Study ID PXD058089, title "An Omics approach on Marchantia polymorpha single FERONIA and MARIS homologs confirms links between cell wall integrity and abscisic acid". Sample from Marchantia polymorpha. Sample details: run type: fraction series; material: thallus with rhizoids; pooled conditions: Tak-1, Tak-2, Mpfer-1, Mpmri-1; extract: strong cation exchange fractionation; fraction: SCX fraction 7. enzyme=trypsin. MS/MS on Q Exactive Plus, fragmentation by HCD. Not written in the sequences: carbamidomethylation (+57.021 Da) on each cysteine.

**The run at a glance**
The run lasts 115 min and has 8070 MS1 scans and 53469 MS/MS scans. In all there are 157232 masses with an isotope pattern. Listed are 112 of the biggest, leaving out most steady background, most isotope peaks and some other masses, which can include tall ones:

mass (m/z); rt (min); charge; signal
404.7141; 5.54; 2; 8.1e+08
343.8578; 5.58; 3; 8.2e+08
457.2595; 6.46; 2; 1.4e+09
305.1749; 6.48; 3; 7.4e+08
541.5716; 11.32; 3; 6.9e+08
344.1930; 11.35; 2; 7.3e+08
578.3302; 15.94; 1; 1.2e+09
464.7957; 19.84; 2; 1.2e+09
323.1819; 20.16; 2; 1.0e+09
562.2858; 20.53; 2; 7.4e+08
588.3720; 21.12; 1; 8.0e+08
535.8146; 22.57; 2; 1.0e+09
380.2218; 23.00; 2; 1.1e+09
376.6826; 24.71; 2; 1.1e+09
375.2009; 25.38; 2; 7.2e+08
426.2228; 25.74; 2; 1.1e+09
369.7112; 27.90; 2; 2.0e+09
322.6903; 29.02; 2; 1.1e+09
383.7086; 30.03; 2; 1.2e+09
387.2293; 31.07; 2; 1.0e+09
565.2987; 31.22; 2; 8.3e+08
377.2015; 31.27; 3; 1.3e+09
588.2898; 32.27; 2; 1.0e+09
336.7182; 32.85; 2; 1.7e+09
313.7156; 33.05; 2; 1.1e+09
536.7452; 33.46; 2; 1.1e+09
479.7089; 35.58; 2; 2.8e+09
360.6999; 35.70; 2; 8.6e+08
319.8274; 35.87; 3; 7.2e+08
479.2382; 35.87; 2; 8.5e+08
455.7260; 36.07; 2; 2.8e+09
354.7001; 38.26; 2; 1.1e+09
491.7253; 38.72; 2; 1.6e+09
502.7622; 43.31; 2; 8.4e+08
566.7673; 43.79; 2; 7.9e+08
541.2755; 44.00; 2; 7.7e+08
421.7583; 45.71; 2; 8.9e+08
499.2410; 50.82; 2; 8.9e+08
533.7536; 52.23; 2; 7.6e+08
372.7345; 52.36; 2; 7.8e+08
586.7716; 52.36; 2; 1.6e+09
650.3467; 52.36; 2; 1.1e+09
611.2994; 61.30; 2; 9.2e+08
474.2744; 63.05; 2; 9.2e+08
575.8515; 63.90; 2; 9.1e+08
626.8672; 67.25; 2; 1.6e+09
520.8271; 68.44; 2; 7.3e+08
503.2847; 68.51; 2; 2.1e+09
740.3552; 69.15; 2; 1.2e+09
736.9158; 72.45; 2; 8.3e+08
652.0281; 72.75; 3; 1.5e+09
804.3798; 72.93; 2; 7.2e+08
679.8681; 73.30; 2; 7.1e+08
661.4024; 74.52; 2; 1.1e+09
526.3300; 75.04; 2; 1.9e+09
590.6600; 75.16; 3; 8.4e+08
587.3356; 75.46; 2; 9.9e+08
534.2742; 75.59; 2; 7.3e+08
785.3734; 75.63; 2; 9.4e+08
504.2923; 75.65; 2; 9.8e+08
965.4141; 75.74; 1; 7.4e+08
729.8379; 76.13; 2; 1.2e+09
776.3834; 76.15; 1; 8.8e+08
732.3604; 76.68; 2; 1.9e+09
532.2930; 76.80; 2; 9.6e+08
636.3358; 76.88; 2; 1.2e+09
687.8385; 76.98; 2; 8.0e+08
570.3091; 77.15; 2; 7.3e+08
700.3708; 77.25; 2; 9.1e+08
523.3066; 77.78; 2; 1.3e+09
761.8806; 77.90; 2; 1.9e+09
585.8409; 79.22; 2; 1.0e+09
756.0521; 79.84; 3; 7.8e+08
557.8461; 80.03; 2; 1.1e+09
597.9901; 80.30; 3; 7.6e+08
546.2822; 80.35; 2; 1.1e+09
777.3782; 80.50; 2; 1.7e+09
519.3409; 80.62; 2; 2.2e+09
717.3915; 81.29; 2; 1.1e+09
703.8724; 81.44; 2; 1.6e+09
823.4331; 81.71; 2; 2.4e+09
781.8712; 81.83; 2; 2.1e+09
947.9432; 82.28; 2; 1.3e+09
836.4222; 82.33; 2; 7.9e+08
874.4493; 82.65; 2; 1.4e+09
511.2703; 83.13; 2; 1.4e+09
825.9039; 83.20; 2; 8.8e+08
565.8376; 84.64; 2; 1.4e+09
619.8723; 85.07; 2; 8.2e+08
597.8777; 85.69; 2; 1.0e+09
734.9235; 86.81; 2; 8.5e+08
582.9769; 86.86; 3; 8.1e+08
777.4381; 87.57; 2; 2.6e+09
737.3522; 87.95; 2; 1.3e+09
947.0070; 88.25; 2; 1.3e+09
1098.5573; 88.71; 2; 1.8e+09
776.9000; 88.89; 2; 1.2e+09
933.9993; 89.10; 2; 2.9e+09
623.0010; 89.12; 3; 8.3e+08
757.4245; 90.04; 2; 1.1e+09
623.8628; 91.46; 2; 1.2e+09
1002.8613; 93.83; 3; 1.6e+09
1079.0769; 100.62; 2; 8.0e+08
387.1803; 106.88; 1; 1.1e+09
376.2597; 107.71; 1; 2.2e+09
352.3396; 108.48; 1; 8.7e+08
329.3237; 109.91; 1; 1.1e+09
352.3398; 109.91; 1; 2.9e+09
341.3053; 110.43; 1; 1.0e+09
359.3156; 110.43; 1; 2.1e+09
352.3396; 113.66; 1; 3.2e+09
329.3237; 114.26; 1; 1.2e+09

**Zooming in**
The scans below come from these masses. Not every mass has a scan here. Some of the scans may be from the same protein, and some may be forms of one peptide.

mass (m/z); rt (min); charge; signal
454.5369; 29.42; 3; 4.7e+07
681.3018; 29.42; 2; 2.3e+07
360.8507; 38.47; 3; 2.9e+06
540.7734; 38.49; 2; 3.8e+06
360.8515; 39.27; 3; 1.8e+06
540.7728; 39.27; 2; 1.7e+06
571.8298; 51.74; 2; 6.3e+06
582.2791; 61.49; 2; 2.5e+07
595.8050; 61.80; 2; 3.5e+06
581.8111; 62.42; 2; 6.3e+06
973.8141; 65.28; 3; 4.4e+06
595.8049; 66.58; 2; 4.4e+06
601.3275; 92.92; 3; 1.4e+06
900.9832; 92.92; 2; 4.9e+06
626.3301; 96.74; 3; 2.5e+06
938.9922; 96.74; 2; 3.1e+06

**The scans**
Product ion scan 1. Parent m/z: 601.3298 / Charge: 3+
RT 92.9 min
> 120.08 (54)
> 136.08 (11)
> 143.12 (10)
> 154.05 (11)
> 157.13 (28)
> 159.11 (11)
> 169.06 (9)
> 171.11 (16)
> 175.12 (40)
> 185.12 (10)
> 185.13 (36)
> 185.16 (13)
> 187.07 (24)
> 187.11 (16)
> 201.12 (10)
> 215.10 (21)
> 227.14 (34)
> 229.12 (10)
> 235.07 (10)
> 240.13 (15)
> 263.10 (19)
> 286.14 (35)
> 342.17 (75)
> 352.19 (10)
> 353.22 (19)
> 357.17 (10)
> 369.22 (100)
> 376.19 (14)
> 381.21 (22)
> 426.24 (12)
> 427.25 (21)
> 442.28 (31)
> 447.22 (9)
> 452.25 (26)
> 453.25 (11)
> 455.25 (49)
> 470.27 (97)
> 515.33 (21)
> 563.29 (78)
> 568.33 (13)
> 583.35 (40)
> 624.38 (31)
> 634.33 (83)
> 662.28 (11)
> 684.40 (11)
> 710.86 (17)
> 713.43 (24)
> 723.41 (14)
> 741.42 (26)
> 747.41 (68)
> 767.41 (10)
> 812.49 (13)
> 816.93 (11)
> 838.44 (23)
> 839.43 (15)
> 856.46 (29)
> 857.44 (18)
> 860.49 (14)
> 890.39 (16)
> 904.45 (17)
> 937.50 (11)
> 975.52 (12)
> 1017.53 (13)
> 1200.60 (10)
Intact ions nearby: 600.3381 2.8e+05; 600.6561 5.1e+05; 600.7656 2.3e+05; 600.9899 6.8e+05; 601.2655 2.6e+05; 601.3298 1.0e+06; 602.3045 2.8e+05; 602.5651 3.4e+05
Annotated peaks:
  120.08 imm. F
  169.06 b2-18
  175.12 y1
  185.12 y3(2+)
  187.07 b2
  286.14 b3
  352.19 y3-17
  369.22 y3
  376.19 internal-LFD
  381.21 b4-18
  447.22 internal-ALFD
  452.25 b5-18
  453.25 y4-17
  684.40 y6
  723.41 y7-18
  741.42 y7
  838.44 y8-18
  839.43 y8-17
  856.46 y8
  937.50 y9-18
  1200.60 y11-17
Shortlist: {"EGVIALFDVDGTLTPPR via the M+2 peak": 0.90}

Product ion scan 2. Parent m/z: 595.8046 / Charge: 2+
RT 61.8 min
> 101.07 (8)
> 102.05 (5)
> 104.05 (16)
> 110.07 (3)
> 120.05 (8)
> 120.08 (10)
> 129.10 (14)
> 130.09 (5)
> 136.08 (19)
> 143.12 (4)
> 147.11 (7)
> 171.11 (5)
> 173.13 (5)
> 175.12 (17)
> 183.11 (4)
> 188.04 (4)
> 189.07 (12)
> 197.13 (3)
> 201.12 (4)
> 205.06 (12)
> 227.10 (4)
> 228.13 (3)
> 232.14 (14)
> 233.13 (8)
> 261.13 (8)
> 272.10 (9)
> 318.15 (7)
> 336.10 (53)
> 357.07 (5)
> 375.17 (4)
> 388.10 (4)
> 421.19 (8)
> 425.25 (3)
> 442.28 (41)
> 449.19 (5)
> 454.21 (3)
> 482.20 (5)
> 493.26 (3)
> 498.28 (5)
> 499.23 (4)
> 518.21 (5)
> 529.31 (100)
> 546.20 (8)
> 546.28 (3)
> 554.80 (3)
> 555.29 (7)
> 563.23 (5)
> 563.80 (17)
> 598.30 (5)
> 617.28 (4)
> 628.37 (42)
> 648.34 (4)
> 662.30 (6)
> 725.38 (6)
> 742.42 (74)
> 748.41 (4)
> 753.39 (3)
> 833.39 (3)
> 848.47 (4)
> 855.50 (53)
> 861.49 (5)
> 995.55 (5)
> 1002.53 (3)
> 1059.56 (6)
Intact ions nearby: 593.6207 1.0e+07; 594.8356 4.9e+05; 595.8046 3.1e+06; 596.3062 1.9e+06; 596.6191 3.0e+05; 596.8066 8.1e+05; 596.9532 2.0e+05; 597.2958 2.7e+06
Annotated peaks:
  104.05 imm. M
  143.12 internal-IG-28
  171.11 internal-IG
  175.12 y1
  189.07 b2
  205.06 internal-GM[+15.9949]
  228.13 internal-LN
  232.14 y2
  233.13 internal-M[+15.9949]L-28
  261.13 internal-M[+15.9949]L
  272.10 b3-64
  318.15 internal-GM[+15.9949]L
  336.10 b3
  375.17 internal-M[+15.9949]LN
  421.19 a4
  425.25 y4-17
  442.28 y4
  449.19 b4
  493.26 y9-17(2+)
  499.23 b5-64
  529.31 y5
  546.20 b5-17
  563.23 b5
  563.80 prec-64(2+)
  598.30 b6-64
  628.37 y6
  662.30 b6
  725.38 y7-17
  742.42 y7
  855.50 y8
  995.55 y10-64
  1002.53 y9
  1059.56 y10
Shortlist: {"MGM[+15.9949]LNVSPIGR": 0.98}

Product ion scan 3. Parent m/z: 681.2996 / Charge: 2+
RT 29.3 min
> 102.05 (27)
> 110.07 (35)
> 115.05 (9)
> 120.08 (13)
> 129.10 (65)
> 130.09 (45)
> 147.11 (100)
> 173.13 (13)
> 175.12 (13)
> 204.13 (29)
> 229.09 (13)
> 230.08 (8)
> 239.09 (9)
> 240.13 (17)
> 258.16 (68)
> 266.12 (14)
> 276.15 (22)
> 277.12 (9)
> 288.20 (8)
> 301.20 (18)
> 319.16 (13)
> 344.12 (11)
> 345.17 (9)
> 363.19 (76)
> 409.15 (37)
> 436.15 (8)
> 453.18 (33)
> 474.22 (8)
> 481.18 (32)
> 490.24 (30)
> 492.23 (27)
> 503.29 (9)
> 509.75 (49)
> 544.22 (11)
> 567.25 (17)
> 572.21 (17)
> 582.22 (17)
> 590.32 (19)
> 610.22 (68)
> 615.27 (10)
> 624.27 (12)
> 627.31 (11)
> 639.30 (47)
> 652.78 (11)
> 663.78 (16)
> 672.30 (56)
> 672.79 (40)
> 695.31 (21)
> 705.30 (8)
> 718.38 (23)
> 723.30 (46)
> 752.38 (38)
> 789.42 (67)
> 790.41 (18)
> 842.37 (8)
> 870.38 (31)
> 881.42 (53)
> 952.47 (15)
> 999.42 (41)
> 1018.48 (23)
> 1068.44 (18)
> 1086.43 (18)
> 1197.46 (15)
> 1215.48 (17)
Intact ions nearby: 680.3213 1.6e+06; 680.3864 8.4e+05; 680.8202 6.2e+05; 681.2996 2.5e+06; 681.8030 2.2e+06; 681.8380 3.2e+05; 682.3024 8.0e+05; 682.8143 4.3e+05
Annotated peaks:
  102.05 imm. E
  110.07 imm. H
  115.05 b2
  120.08 imm. F
  129.10 y1-18
  130.09 y1-17
  147.11 y1
  229.09 b3
  230.08 internal-ND
  276.15 y2
  277.12 internal-FE
  344.12 b4
  345.17 y3-18
  363.19 y3
  453.18 a5
  474.22 y4-18
  481.18 b5
  492.23 y4
  509.75 y8(2+)
  567.25 y9(2+)
  582.22 a6
  610.22 b6
  615.27 y10-18(2+)
  624.27 y10(2+)
  639.30 y5
  652.78 y11(2+)
  672.30 prec-18(2+)
  672.79 prec-17(2+)
  695.31 a7
  705.30 b7-18
  723.30 b7
  752.38 y6
  870.38 b8
  881.42 y7
  999.42 b9
  1018.48 y8
  1068.44 b10-18
  1086.43 b10
  1197.46 b11-18
  1215.48 b11
Shortlist: {"GGNDHEIFESEK": 0.99}

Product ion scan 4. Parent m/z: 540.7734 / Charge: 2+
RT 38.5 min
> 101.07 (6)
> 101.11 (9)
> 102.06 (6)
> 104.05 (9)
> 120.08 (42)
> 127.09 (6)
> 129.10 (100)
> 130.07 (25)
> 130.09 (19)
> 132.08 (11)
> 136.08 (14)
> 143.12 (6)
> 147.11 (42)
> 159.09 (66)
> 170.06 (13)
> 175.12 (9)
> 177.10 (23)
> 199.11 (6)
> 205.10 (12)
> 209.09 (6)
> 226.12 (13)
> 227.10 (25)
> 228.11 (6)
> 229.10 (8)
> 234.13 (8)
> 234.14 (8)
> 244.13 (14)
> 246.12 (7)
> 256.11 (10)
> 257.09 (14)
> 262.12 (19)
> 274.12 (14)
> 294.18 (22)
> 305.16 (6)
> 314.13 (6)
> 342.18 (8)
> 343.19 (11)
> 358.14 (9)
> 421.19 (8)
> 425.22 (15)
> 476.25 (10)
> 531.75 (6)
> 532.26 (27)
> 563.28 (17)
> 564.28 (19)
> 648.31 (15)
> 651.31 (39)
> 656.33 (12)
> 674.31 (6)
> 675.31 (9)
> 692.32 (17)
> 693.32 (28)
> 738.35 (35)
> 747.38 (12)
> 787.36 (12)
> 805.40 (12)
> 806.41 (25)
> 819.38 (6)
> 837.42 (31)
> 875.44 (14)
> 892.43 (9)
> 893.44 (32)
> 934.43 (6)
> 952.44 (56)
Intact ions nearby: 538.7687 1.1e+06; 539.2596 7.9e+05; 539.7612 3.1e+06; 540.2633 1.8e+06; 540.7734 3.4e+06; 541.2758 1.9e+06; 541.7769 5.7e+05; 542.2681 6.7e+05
Annotated peaks:
  101.11 a1
  102.06 imm. E
  104.05 imm. M
  120.08 imm. F
  129.10 y1-18
  130.09 y1-17
  147.11 y1
  226.12 b2-18
  227.10 b2-17
  244.13 b2
  294.18 y2
  314.13 internal-SPE
  358.14 internal-PEM
  425.22 y3
  532.26 prec-17(2+)
  651.31 y5
  656.33 b6
  738.35 y6
  787.36 b7
  837.42 y7
  934.43 b8
  952.44 y8
Shortlist: {"KDVSPEMFK": 0.99}

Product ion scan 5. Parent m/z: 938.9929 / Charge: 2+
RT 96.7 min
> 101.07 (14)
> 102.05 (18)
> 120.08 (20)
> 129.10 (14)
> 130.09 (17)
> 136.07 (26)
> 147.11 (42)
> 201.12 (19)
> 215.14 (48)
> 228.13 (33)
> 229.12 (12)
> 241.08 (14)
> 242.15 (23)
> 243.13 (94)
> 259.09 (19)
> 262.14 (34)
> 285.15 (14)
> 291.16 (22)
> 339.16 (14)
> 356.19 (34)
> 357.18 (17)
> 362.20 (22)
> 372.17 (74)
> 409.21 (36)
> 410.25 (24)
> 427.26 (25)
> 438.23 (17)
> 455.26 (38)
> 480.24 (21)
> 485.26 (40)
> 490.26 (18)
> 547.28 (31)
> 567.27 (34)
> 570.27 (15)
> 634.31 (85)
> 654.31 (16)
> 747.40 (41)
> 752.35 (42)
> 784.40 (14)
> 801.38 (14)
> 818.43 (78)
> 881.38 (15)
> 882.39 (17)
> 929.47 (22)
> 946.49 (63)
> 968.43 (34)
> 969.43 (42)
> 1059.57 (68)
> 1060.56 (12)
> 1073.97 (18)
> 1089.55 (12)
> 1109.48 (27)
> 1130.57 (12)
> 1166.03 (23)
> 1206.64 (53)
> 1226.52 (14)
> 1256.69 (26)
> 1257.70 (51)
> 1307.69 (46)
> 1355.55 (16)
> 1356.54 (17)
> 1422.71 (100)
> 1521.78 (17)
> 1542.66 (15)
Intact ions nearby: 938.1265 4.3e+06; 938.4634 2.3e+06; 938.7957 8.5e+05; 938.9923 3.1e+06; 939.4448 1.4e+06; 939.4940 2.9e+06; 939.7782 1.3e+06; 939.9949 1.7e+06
Annotated peaks:
  101.07 a2
  120.08 imm. F
  129.10 y1-18
  130.09 y1-17
  147.11 y1
  201.12 internal-IS
  228.13 internal-LN
  242.15 b3
  285.15 internal-GLN
  291.16 y3
  339.16 b4-17
  356.19 b4
  362.20 y4
  427.26 a5
  438.23 b5-17
  455.26 b5
  490.26 y6
  547.28 y7
  634.31 y8
  654.31 b7-17
  747.40 y9
  801.38 b8-17
  818.43 y10
  929.47 y11-17
  946.49 y11
  1059.57 y12
  1130.57 b11
  1206.64 y13
  1307.69 y14
  1422.71 y15
  1521.78 y16
Shortlist: {"AGLNVDTFLQAISGGAAGSK": 0.99}

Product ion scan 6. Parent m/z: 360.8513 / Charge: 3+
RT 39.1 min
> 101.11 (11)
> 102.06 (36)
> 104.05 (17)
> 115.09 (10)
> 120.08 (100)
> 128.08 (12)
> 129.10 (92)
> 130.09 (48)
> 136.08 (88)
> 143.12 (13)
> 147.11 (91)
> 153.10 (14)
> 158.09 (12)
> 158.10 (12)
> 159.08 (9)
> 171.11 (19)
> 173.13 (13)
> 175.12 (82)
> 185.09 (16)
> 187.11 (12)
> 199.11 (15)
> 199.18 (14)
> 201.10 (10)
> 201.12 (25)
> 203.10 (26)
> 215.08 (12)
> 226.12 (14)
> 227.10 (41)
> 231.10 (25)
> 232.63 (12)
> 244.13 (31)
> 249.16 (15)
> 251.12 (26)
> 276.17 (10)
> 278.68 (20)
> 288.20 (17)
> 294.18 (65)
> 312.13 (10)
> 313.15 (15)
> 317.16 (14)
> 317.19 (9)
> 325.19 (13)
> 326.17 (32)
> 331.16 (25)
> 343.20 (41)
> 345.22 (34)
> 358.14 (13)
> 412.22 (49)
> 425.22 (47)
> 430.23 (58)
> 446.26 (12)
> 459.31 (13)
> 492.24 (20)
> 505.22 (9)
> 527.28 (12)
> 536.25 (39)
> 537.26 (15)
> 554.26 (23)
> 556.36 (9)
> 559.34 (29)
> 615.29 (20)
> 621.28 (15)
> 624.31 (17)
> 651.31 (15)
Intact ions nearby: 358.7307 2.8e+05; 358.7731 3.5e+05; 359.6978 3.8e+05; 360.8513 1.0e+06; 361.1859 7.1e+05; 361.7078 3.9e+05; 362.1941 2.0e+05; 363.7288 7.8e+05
The same neutral mass as scan 4, in a different charge state. The peaks in common include scan 4's b2, y1, y2, y3 and y5.
Annotated peaks:
  101.11 a1
  102.06 imm. E
  104.05 imm. M
  120.08 imm. F
  129.10 y1-18
  130.09 y1-17
  147.11 y1
  185.09 internal-SP
  187.11 internal-VS
  226.12 b2-18
  227.10 b2-17
  244.13 b2
  276.17 y2-18
  294.18 y2
  317.16 y5-18(2+)
  325.19 b3-18
  326.17 y5(2+)
  343.20 b3
  358.14 internal-PEM
  412.22 b4-18
  425.22 y3
  430.23 b4
  527.28 b5
  536.25 y4-18
  554.26 y4
  651.31 y5
Shortlist: {"KDVSPEMFK": 0.99}

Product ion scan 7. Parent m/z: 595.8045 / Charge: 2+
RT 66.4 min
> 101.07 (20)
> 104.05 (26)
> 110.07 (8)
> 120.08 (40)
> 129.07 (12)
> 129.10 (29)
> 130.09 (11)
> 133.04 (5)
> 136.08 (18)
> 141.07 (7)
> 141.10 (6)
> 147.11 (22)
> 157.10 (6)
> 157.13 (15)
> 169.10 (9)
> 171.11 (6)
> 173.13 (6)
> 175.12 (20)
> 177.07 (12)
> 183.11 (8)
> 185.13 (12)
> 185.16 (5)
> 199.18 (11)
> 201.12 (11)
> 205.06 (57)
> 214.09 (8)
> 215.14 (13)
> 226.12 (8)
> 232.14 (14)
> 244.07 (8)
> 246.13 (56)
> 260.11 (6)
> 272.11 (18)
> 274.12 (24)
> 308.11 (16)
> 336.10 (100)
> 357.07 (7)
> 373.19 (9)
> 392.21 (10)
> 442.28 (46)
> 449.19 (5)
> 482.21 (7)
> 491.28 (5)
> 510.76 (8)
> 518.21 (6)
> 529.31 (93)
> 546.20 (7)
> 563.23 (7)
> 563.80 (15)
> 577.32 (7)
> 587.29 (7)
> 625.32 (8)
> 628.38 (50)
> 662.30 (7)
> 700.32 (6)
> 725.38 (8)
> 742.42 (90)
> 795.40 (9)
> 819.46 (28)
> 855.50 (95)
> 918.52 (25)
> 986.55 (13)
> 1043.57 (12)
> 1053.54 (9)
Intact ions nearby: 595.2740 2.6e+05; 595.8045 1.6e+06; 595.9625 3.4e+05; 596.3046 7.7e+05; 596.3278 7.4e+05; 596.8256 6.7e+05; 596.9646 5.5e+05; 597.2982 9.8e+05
The same precursor as scan 2, but 5 min later. A modification may sit on another residue here, which would move the fragments between the two sites. The peaks in common include that scan's b6, y1, y2, y4, y5, y6, y7 and y8.
Annotated peaks:
  104.05 imm. M
  141.07 b2-64
  171.11 internal-IG
  175.12 y1
  177.07 a2
  205.06 b2
  232.14 y2
  272.11 b3-64
  308.11 a3
  336.10 b3
  442.28 y4
  449.19 b4
  529.31 y5
  546.20 b5-17
  563.23 b5
  563.80 prec-64(2+)
  587.29 prec-17(2+)
  628.38 y6
  662.30 b6
  742.42 y7
  855.50 y8
  986.55 y9
  1043.57 y10
Shortlist: {"M[+15.9949]GMLNVSPIGR": 0.99}

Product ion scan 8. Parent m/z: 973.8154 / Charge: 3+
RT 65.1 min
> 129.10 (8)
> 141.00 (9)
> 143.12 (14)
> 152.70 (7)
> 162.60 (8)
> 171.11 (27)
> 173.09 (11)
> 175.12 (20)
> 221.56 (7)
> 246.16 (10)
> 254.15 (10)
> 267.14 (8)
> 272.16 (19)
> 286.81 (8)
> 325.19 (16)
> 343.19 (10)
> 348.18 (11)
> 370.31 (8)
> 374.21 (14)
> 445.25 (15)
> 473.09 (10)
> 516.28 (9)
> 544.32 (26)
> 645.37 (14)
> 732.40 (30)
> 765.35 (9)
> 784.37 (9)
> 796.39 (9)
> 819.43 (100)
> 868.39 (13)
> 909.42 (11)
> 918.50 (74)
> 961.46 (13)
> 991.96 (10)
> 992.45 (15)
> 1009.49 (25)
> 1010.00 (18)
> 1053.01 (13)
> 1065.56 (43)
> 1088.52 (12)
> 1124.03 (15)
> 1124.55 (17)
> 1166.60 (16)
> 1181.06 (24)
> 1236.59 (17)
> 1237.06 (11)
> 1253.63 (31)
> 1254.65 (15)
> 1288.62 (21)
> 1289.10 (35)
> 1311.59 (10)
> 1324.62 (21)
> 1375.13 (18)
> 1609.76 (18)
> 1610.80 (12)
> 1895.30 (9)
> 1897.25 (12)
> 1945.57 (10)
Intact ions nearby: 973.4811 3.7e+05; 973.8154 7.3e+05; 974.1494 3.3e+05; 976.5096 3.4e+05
Annotated peaks:
  143.12 a2
  171.11 b2
  173.09 internal-AT
  175.12 y1
  246.16 y2
  254.15 b3-18
  272.16 b3
  325.19 b4-18
  343.19 b4
  374.21 y3
  445.25 y4
  544.32 y5
  645.37 y6
  732.40 y7
  796.39 b9-18
  819.43 y8
  868.39 b19-17(2+)
  918.50 y9
  991.96 b21-18(2+)
  992.45 b21-17(2+)
  1009.49 y20(2+)
  1053.01 y21(2+)
  1065.56 y10
  1088.52 y22(2+)
  1124.03 y23(2+)
  1166.60 y11
  1181.06 y24(2+)
  1236.59 y25-17(2+)
  1253.63 y12
  1288.62 y26(2+)
Shortlist: {"VATASQNAASPHSSPSTASTFVSSTVAQAR via the M+1 peak": 0.98}

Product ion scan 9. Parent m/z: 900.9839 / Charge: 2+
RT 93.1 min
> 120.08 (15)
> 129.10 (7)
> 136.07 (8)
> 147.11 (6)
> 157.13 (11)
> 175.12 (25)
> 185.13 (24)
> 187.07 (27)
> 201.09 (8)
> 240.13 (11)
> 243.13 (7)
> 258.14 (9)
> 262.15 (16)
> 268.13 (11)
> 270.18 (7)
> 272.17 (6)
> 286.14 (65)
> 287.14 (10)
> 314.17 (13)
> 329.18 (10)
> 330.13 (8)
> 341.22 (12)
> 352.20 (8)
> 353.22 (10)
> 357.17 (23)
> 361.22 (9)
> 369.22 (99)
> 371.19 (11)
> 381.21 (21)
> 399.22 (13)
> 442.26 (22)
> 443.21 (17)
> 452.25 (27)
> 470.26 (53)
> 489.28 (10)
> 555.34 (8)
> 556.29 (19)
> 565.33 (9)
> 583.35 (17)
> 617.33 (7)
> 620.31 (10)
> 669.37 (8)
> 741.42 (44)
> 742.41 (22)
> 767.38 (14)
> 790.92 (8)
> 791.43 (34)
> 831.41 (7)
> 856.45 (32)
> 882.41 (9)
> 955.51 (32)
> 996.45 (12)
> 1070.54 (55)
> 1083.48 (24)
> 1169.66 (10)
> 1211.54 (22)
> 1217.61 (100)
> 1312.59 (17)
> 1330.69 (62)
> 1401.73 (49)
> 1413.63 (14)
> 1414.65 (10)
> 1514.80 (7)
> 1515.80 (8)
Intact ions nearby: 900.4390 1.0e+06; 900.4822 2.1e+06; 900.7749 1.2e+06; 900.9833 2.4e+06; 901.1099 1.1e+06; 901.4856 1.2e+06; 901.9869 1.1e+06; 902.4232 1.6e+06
Annotated peaks:
  120.08 imm. F
  157.13 internal-IA-28
  175.12 y1
  185.13 internal-IA
  187.07 b2
  258.14 a3
  268.13 b3-18
  270.18 internal-GVI
  272.17 y2
  286.14 b3
  330.13 internal-DVD
  341.22 internal-GVIA
  352.20 y3-17
  369.22 y3
  381.21 b4-18
  399.22 b4
  442.26 a5
  452.25 b5-18
  470.26 b5
  555.34 a6
  565.33 b6-18
  583.35 b6
  741.42 y7
  856.45 y8
  955.51 y9
  1070.54 y10
  1217.61 b12
  1330.69 b13
  1401.73 y13
  1514.80 y14
  1515.80 y14+i
Shortlist: {"EGVIALFDVDGTLTPPR via the M+1 peak": 0.99}

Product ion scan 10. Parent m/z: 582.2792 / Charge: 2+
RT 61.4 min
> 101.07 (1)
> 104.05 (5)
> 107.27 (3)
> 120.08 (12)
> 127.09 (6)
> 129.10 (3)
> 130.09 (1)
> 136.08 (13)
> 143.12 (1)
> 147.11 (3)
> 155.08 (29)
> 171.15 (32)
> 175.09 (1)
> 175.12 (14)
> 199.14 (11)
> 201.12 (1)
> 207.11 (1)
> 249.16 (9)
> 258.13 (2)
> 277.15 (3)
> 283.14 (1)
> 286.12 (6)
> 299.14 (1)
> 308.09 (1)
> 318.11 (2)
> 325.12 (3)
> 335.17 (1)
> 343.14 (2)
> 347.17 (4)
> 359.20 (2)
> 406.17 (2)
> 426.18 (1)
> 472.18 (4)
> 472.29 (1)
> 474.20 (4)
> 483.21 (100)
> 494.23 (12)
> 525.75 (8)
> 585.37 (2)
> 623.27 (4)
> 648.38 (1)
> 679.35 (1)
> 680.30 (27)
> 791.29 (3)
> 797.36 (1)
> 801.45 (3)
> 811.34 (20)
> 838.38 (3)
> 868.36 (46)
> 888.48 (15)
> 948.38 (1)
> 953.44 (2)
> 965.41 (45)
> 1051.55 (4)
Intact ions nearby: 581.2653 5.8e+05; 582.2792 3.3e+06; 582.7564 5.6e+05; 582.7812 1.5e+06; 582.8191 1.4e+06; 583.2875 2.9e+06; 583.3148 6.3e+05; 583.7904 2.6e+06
Annotated peaks:
  104.05 imm. M
  120.08 imm. F
  127.09 internal-PG-28
  155.08 internal-PG
  171.15 a2
  175.12 y1
  199.14 b2
  286.12 internal-PGM
  318.11 internal-MGE
  343.14 internal-PGMG
  347.17 y3
  406.17 y7(2+)
  472.18 internal-PGMGE
  474.20 y9-18(2+)
  483.21 y9(2+)
  494.23 y4
  623.27 y5
  680.30 y6
  811.34 y7
  868.36 y8
  948.38 y9-17
  965.41 y9
Shortlist: {"VVPGMGEFGDR": 0.99}

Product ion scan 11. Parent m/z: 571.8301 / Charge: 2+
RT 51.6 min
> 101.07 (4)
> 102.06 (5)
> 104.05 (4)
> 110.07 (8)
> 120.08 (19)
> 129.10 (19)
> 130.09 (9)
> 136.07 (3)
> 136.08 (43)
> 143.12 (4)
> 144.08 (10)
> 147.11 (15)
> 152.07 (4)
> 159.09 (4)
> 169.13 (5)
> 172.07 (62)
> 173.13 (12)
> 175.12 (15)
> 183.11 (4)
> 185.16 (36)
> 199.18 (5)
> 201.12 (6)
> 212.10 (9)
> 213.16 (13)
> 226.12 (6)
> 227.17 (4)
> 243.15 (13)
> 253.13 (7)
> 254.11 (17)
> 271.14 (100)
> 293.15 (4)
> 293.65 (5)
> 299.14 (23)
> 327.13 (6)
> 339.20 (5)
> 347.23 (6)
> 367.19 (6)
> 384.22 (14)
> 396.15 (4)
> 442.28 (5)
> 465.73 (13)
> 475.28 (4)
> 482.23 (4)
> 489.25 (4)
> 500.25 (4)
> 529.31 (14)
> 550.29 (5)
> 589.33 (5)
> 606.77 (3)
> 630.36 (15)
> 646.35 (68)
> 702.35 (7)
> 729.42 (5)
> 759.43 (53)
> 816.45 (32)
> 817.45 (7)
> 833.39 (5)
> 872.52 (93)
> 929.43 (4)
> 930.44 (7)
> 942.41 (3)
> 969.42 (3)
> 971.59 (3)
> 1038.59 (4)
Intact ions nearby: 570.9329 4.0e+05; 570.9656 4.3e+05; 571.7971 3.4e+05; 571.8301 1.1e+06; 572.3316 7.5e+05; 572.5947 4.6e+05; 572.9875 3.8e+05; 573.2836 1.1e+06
Annotated peaks:
  101.07 imm. Q
  129.10 y1-18
  130.09 y1-17
  144.08 a2
  147.11 y1
  172.07 b2
  173.13 internal-SL-28
  183.11 internal-SL-18
  185.16 internal-VL-28
  199.18 internal-LI-28
  201.12 internal-SL
  213.16 internal-VL
  227.17 internal-LI
  243.15 a3
  253.13 b3-18
  254.11 b3-17
  271.14 b3
  347.23 y3
  367.19 b4-17
  384.22 b4
  475.28 y4
  589.33 y5
  646.35 y6
  759.43 y7
  872.52 y8
  971.59 y9
Shortlist: {"NGVLIGNQSLK": 0.99}

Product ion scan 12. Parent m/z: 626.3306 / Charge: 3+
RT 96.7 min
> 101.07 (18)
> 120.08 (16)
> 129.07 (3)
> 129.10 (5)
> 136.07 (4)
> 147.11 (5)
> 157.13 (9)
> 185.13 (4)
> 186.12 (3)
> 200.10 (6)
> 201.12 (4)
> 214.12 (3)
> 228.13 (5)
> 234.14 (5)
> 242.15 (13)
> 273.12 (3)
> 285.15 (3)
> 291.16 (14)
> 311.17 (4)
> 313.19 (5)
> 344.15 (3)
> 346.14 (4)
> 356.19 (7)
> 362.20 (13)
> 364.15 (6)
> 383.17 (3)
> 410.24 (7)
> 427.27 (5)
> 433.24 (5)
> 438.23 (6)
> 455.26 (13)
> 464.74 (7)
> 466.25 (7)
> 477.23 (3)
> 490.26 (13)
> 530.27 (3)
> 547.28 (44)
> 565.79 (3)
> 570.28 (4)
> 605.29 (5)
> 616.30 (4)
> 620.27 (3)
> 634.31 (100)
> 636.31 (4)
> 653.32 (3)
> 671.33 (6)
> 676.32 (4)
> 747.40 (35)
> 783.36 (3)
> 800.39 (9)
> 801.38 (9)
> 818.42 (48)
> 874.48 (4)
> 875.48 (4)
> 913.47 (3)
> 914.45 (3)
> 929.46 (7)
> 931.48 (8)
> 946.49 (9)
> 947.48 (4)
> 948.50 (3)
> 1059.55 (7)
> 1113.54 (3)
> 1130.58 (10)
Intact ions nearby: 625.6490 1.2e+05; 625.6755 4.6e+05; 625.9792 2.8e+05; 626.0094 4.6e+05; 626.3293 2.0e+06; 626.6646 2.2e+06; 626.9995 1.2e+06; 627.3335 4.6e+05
Same neutral mass as scan 5, in a different charge state and at about the same time. The peaks in common include that scan's y1, y3, y4, y6, y7, y8, y9 and y11.
Annotated peaks:
  101.07 a2
  120.08 imm. F
  129.07 b2
  129.10 y1-18
  147.11 y1
  157.13 internal-AI-28
  185.13 internal-AI
  186.12 internal-NV-28
  200.10 internal-QA
  201.12 internal-IS
  214.12 internal-NV
  228.13 internal-LN
  234.14 y2
  242.15 b3
  273.12 internal-SGGA
  285.15 internal-GLN
  291.16 y3
  313.19 internal-LQA
  346.14 internal-DTF-18
  356.19 b4
  362.20 y4
  364.15 internal-DTF
  427.27 a5
  433.24 y5
  438.23 b5-17
  455.26 b5
  464.74 y11-18(2+)
  477.23 internal-DTFL
  490.26 y6
  547.28 y7
  570.28 b6
  616.30 y8-18
  634.31 y8
  653.32 b7-18
  671.33 b7
  747.40 y9
  800.39 b8-18
  801.38 b8-17
  913.47 b9-18
  914.45 b9-17
  929.46 y11-17
  931.48 b9
  946.49 y11
  1113.54 b11-17
  1130.58 b11
Shortlist: {"AGLNVDTFLQAISGGAAGSK": 0.99}

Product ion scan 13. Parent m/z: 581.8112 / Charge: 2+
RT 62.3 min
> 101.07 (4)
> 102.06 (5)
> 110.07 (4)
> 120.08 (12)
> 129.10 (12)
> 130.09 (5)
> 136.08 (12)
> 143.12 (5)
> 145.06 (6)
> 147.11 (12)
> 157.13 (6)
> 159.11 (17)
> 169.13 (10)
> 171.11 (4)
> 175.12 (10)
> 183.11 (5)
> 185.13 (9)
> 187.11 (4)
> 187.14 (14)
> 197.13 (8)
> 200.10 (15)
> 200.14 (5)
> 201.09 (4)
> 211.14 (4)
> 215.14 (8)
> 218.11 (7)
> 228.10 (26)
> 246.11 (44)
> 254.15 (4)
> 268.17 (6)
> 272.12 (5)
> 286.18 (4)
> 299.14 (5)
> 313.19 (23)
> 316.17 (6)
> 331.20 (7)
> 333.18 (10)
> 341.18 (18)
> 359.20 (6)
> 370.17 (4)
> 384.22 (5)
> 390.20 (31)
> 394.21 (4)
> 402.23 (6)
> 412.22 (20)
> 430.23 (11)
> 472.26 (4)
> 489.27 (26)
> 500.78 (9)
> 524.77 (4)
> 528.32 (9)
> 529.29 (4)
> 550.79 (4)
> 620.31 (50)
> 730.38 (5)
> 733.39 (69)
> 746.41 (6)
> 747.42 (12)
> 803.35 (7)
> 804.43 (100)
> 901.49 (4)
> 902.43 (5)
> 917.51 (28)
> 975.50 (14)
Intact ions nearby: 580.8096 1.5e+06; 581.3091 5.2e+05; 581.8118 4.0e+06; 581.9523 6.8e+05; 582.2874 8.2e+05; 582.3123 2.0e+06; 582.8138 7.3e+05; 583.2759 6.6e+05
Annotated peaks:
  102.06 imm. E
  129.10 y1-18
  130.09 y1-17
  145.06 b2
  147.11 y1
  157.13 internal-LA-28
  185.13 internal-LA
  187.14 internal-TL-28
  197.13 internal-TL-18
  215.14 internal-TL
  218.11 a3
  228.10 b3-18
  246.11 b3
  268.17 internal-TLA-18
  286.18 internal-TLA
  316.17 internal-AIM
  333.18 y3
  341.18 b4-18
  390.20 y4
  394.21 y8-17(2+)
  402.23 a5
  412.22 b5-18
  430.23 b5
  489.27 y5
  500.78 y10-18(2+)
  529.29 y11-18(2+)
  620.31 y6
  733.39 y7
  804.43 y8
  917.51 y9
Shortlist: {"SGTLAIMVGGEK": 0.99}

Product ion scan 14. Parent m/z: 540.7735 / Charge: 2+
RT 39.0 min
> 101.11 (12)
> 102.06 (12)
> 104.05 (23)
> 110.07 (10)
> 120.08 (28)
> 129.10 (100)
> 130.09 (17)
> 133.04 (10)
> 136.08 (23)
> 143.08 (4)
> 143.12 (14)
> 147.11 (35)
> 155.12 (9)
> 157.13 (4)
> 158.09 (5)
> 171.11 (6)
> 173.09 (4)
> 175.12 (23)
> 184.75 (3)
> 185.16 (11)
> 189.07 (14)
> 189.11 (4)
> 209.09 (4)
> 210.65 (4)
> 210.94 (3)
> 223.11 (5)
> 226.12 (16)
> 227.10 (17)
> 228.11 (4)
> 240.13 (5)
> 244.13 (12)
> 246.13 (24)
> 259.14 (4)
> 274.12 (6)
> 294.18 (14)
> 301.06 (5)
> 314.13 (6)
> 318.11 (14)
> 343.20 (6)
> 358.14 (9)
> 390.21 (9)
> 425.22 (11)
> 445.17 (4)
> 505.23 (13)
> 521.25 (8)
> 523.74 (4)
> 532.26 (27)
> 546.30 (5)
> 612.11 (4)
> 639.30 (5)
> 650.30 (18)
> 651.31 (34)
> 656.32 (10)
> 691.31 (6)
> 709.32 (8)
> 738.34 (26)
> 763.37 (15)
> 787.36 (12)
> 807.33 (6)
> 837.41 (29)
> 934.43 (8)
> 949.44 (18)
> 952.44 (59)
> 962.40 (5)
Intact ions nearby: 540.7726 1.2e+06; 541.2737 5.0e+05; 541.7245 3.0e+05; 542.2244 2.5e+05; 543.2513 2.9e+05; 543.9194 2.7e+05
The same precursor as scan 4. The peaks in common include that scan's b8, y1, y2, y3, y5, y6, y7 and y8.
Annotated peaks:
  101.11 a1
  102.06 imm. E
  104.05 imm. M
  120.08 imm. F
  129.10 y1-18
  130.09 y1-17
  147.11 y1
  226.12 b2-18
  227.10 b2-17
  244.13 b2
  294.18 y2
  314.13 internal-SPE
  343.20 b3
  358.14 internal-PEM
  425.22 y3
  445.17 internal-SPEM
  532.26 prec-17(2+)
  639.30 b6-17
  651.31 y5
  656.32 b6
  738.34 y6
  787.36 b7
  837.41 y7
  934.43 b8
  952.44 y8
Shortlist: {"KDVSPEMFK": 0.99}

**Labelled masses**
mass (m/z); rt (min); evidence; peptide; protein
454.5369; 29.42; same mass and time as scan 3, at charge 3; GGNDHEIFESEK; Phosphomannomutase (A0AAF6B146)
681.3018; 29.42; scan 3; GGNDHEIFESEK; Phosphomannomutase (A0AAF6B146)
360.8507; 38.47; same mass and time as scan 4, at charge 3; KDVSPEMFK; Phosphomannomutase (A0AAF6B146)
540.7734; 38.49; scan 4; KDVSPEMFK; Phosphomannomutase (A0AAF6B146)
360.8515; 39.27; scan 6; KDVSPEMFK; Phosphomannomutase (A0AAF6B146)
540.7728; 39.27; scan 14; KDVSPEMFK; Phosphomannomutase (A0AAF6B146)
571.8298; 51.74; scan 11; NGVLIGNQSLK; Phosphomannomutase (A0AAF6B146)
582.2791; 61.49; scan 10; VVPGMGEFGDR; Uridine kinase (A0A176VNQ6)
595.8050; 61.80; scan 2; MGM[+15.9949]LNVSPIGR; Phosphomannomutase (A0AAF6B146)
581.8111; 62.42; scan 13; SGTLAIMVGGEK; 6-phosphogluconate dehydrogenase NADP-binding domain-containing protein (A0A176VNX2)
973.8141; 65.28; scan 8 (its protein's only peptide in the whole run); VATASQNAASPHSSPSTASTFVSSTVAQAR via the M+1 peak; Proline iminopeptidase (A0A176WNG1) (rests on one peptide)
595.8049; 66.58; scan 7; M[+15.9949]GMLNVSPIGR; Phosphomannomutase (A0AAF6B146)
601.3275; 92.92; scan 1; EGVIALFDVDGTLTPPR via the M+2 peak; Phosphomannomutase (A0AAF6B146)
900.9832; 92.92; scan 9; EGVIALFDVDGTLTPPR via the M+1 peak; Phosphomannomutase (A0AAF6B146)
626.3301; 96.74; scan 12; AGLNVDTFLQAISGGAAGSK; 6-phosphogluconate dehydrogenase NADP-binding domain-containing protein (A0A176VNX2)
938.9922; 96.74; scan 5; AGLNVDTFLQAISGGAAGSK; 6-phosphogluconate dehydrogenase NADP-binding domain-containing protein (A0A176VNX2)

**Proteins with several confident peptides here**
- Scans 1, 2, 3, 4, 6, 7, 9, 11 and 14: 5 peptides of Phosphomannomutase (Mp_3g15520, A0AAF6B146). These scans cover residues 56-81, 129-139, 175-185 and 264-275 of its 296 residues.
- Scans 5, 12 and 13: 2 peptides of 6-phosphogluconate dehydrogenase NADP-binding domain-containing protein (AXG93_777s1120, A0A176VNX2). These scans cover residues 212-223 and 276-295 of its 374 residues.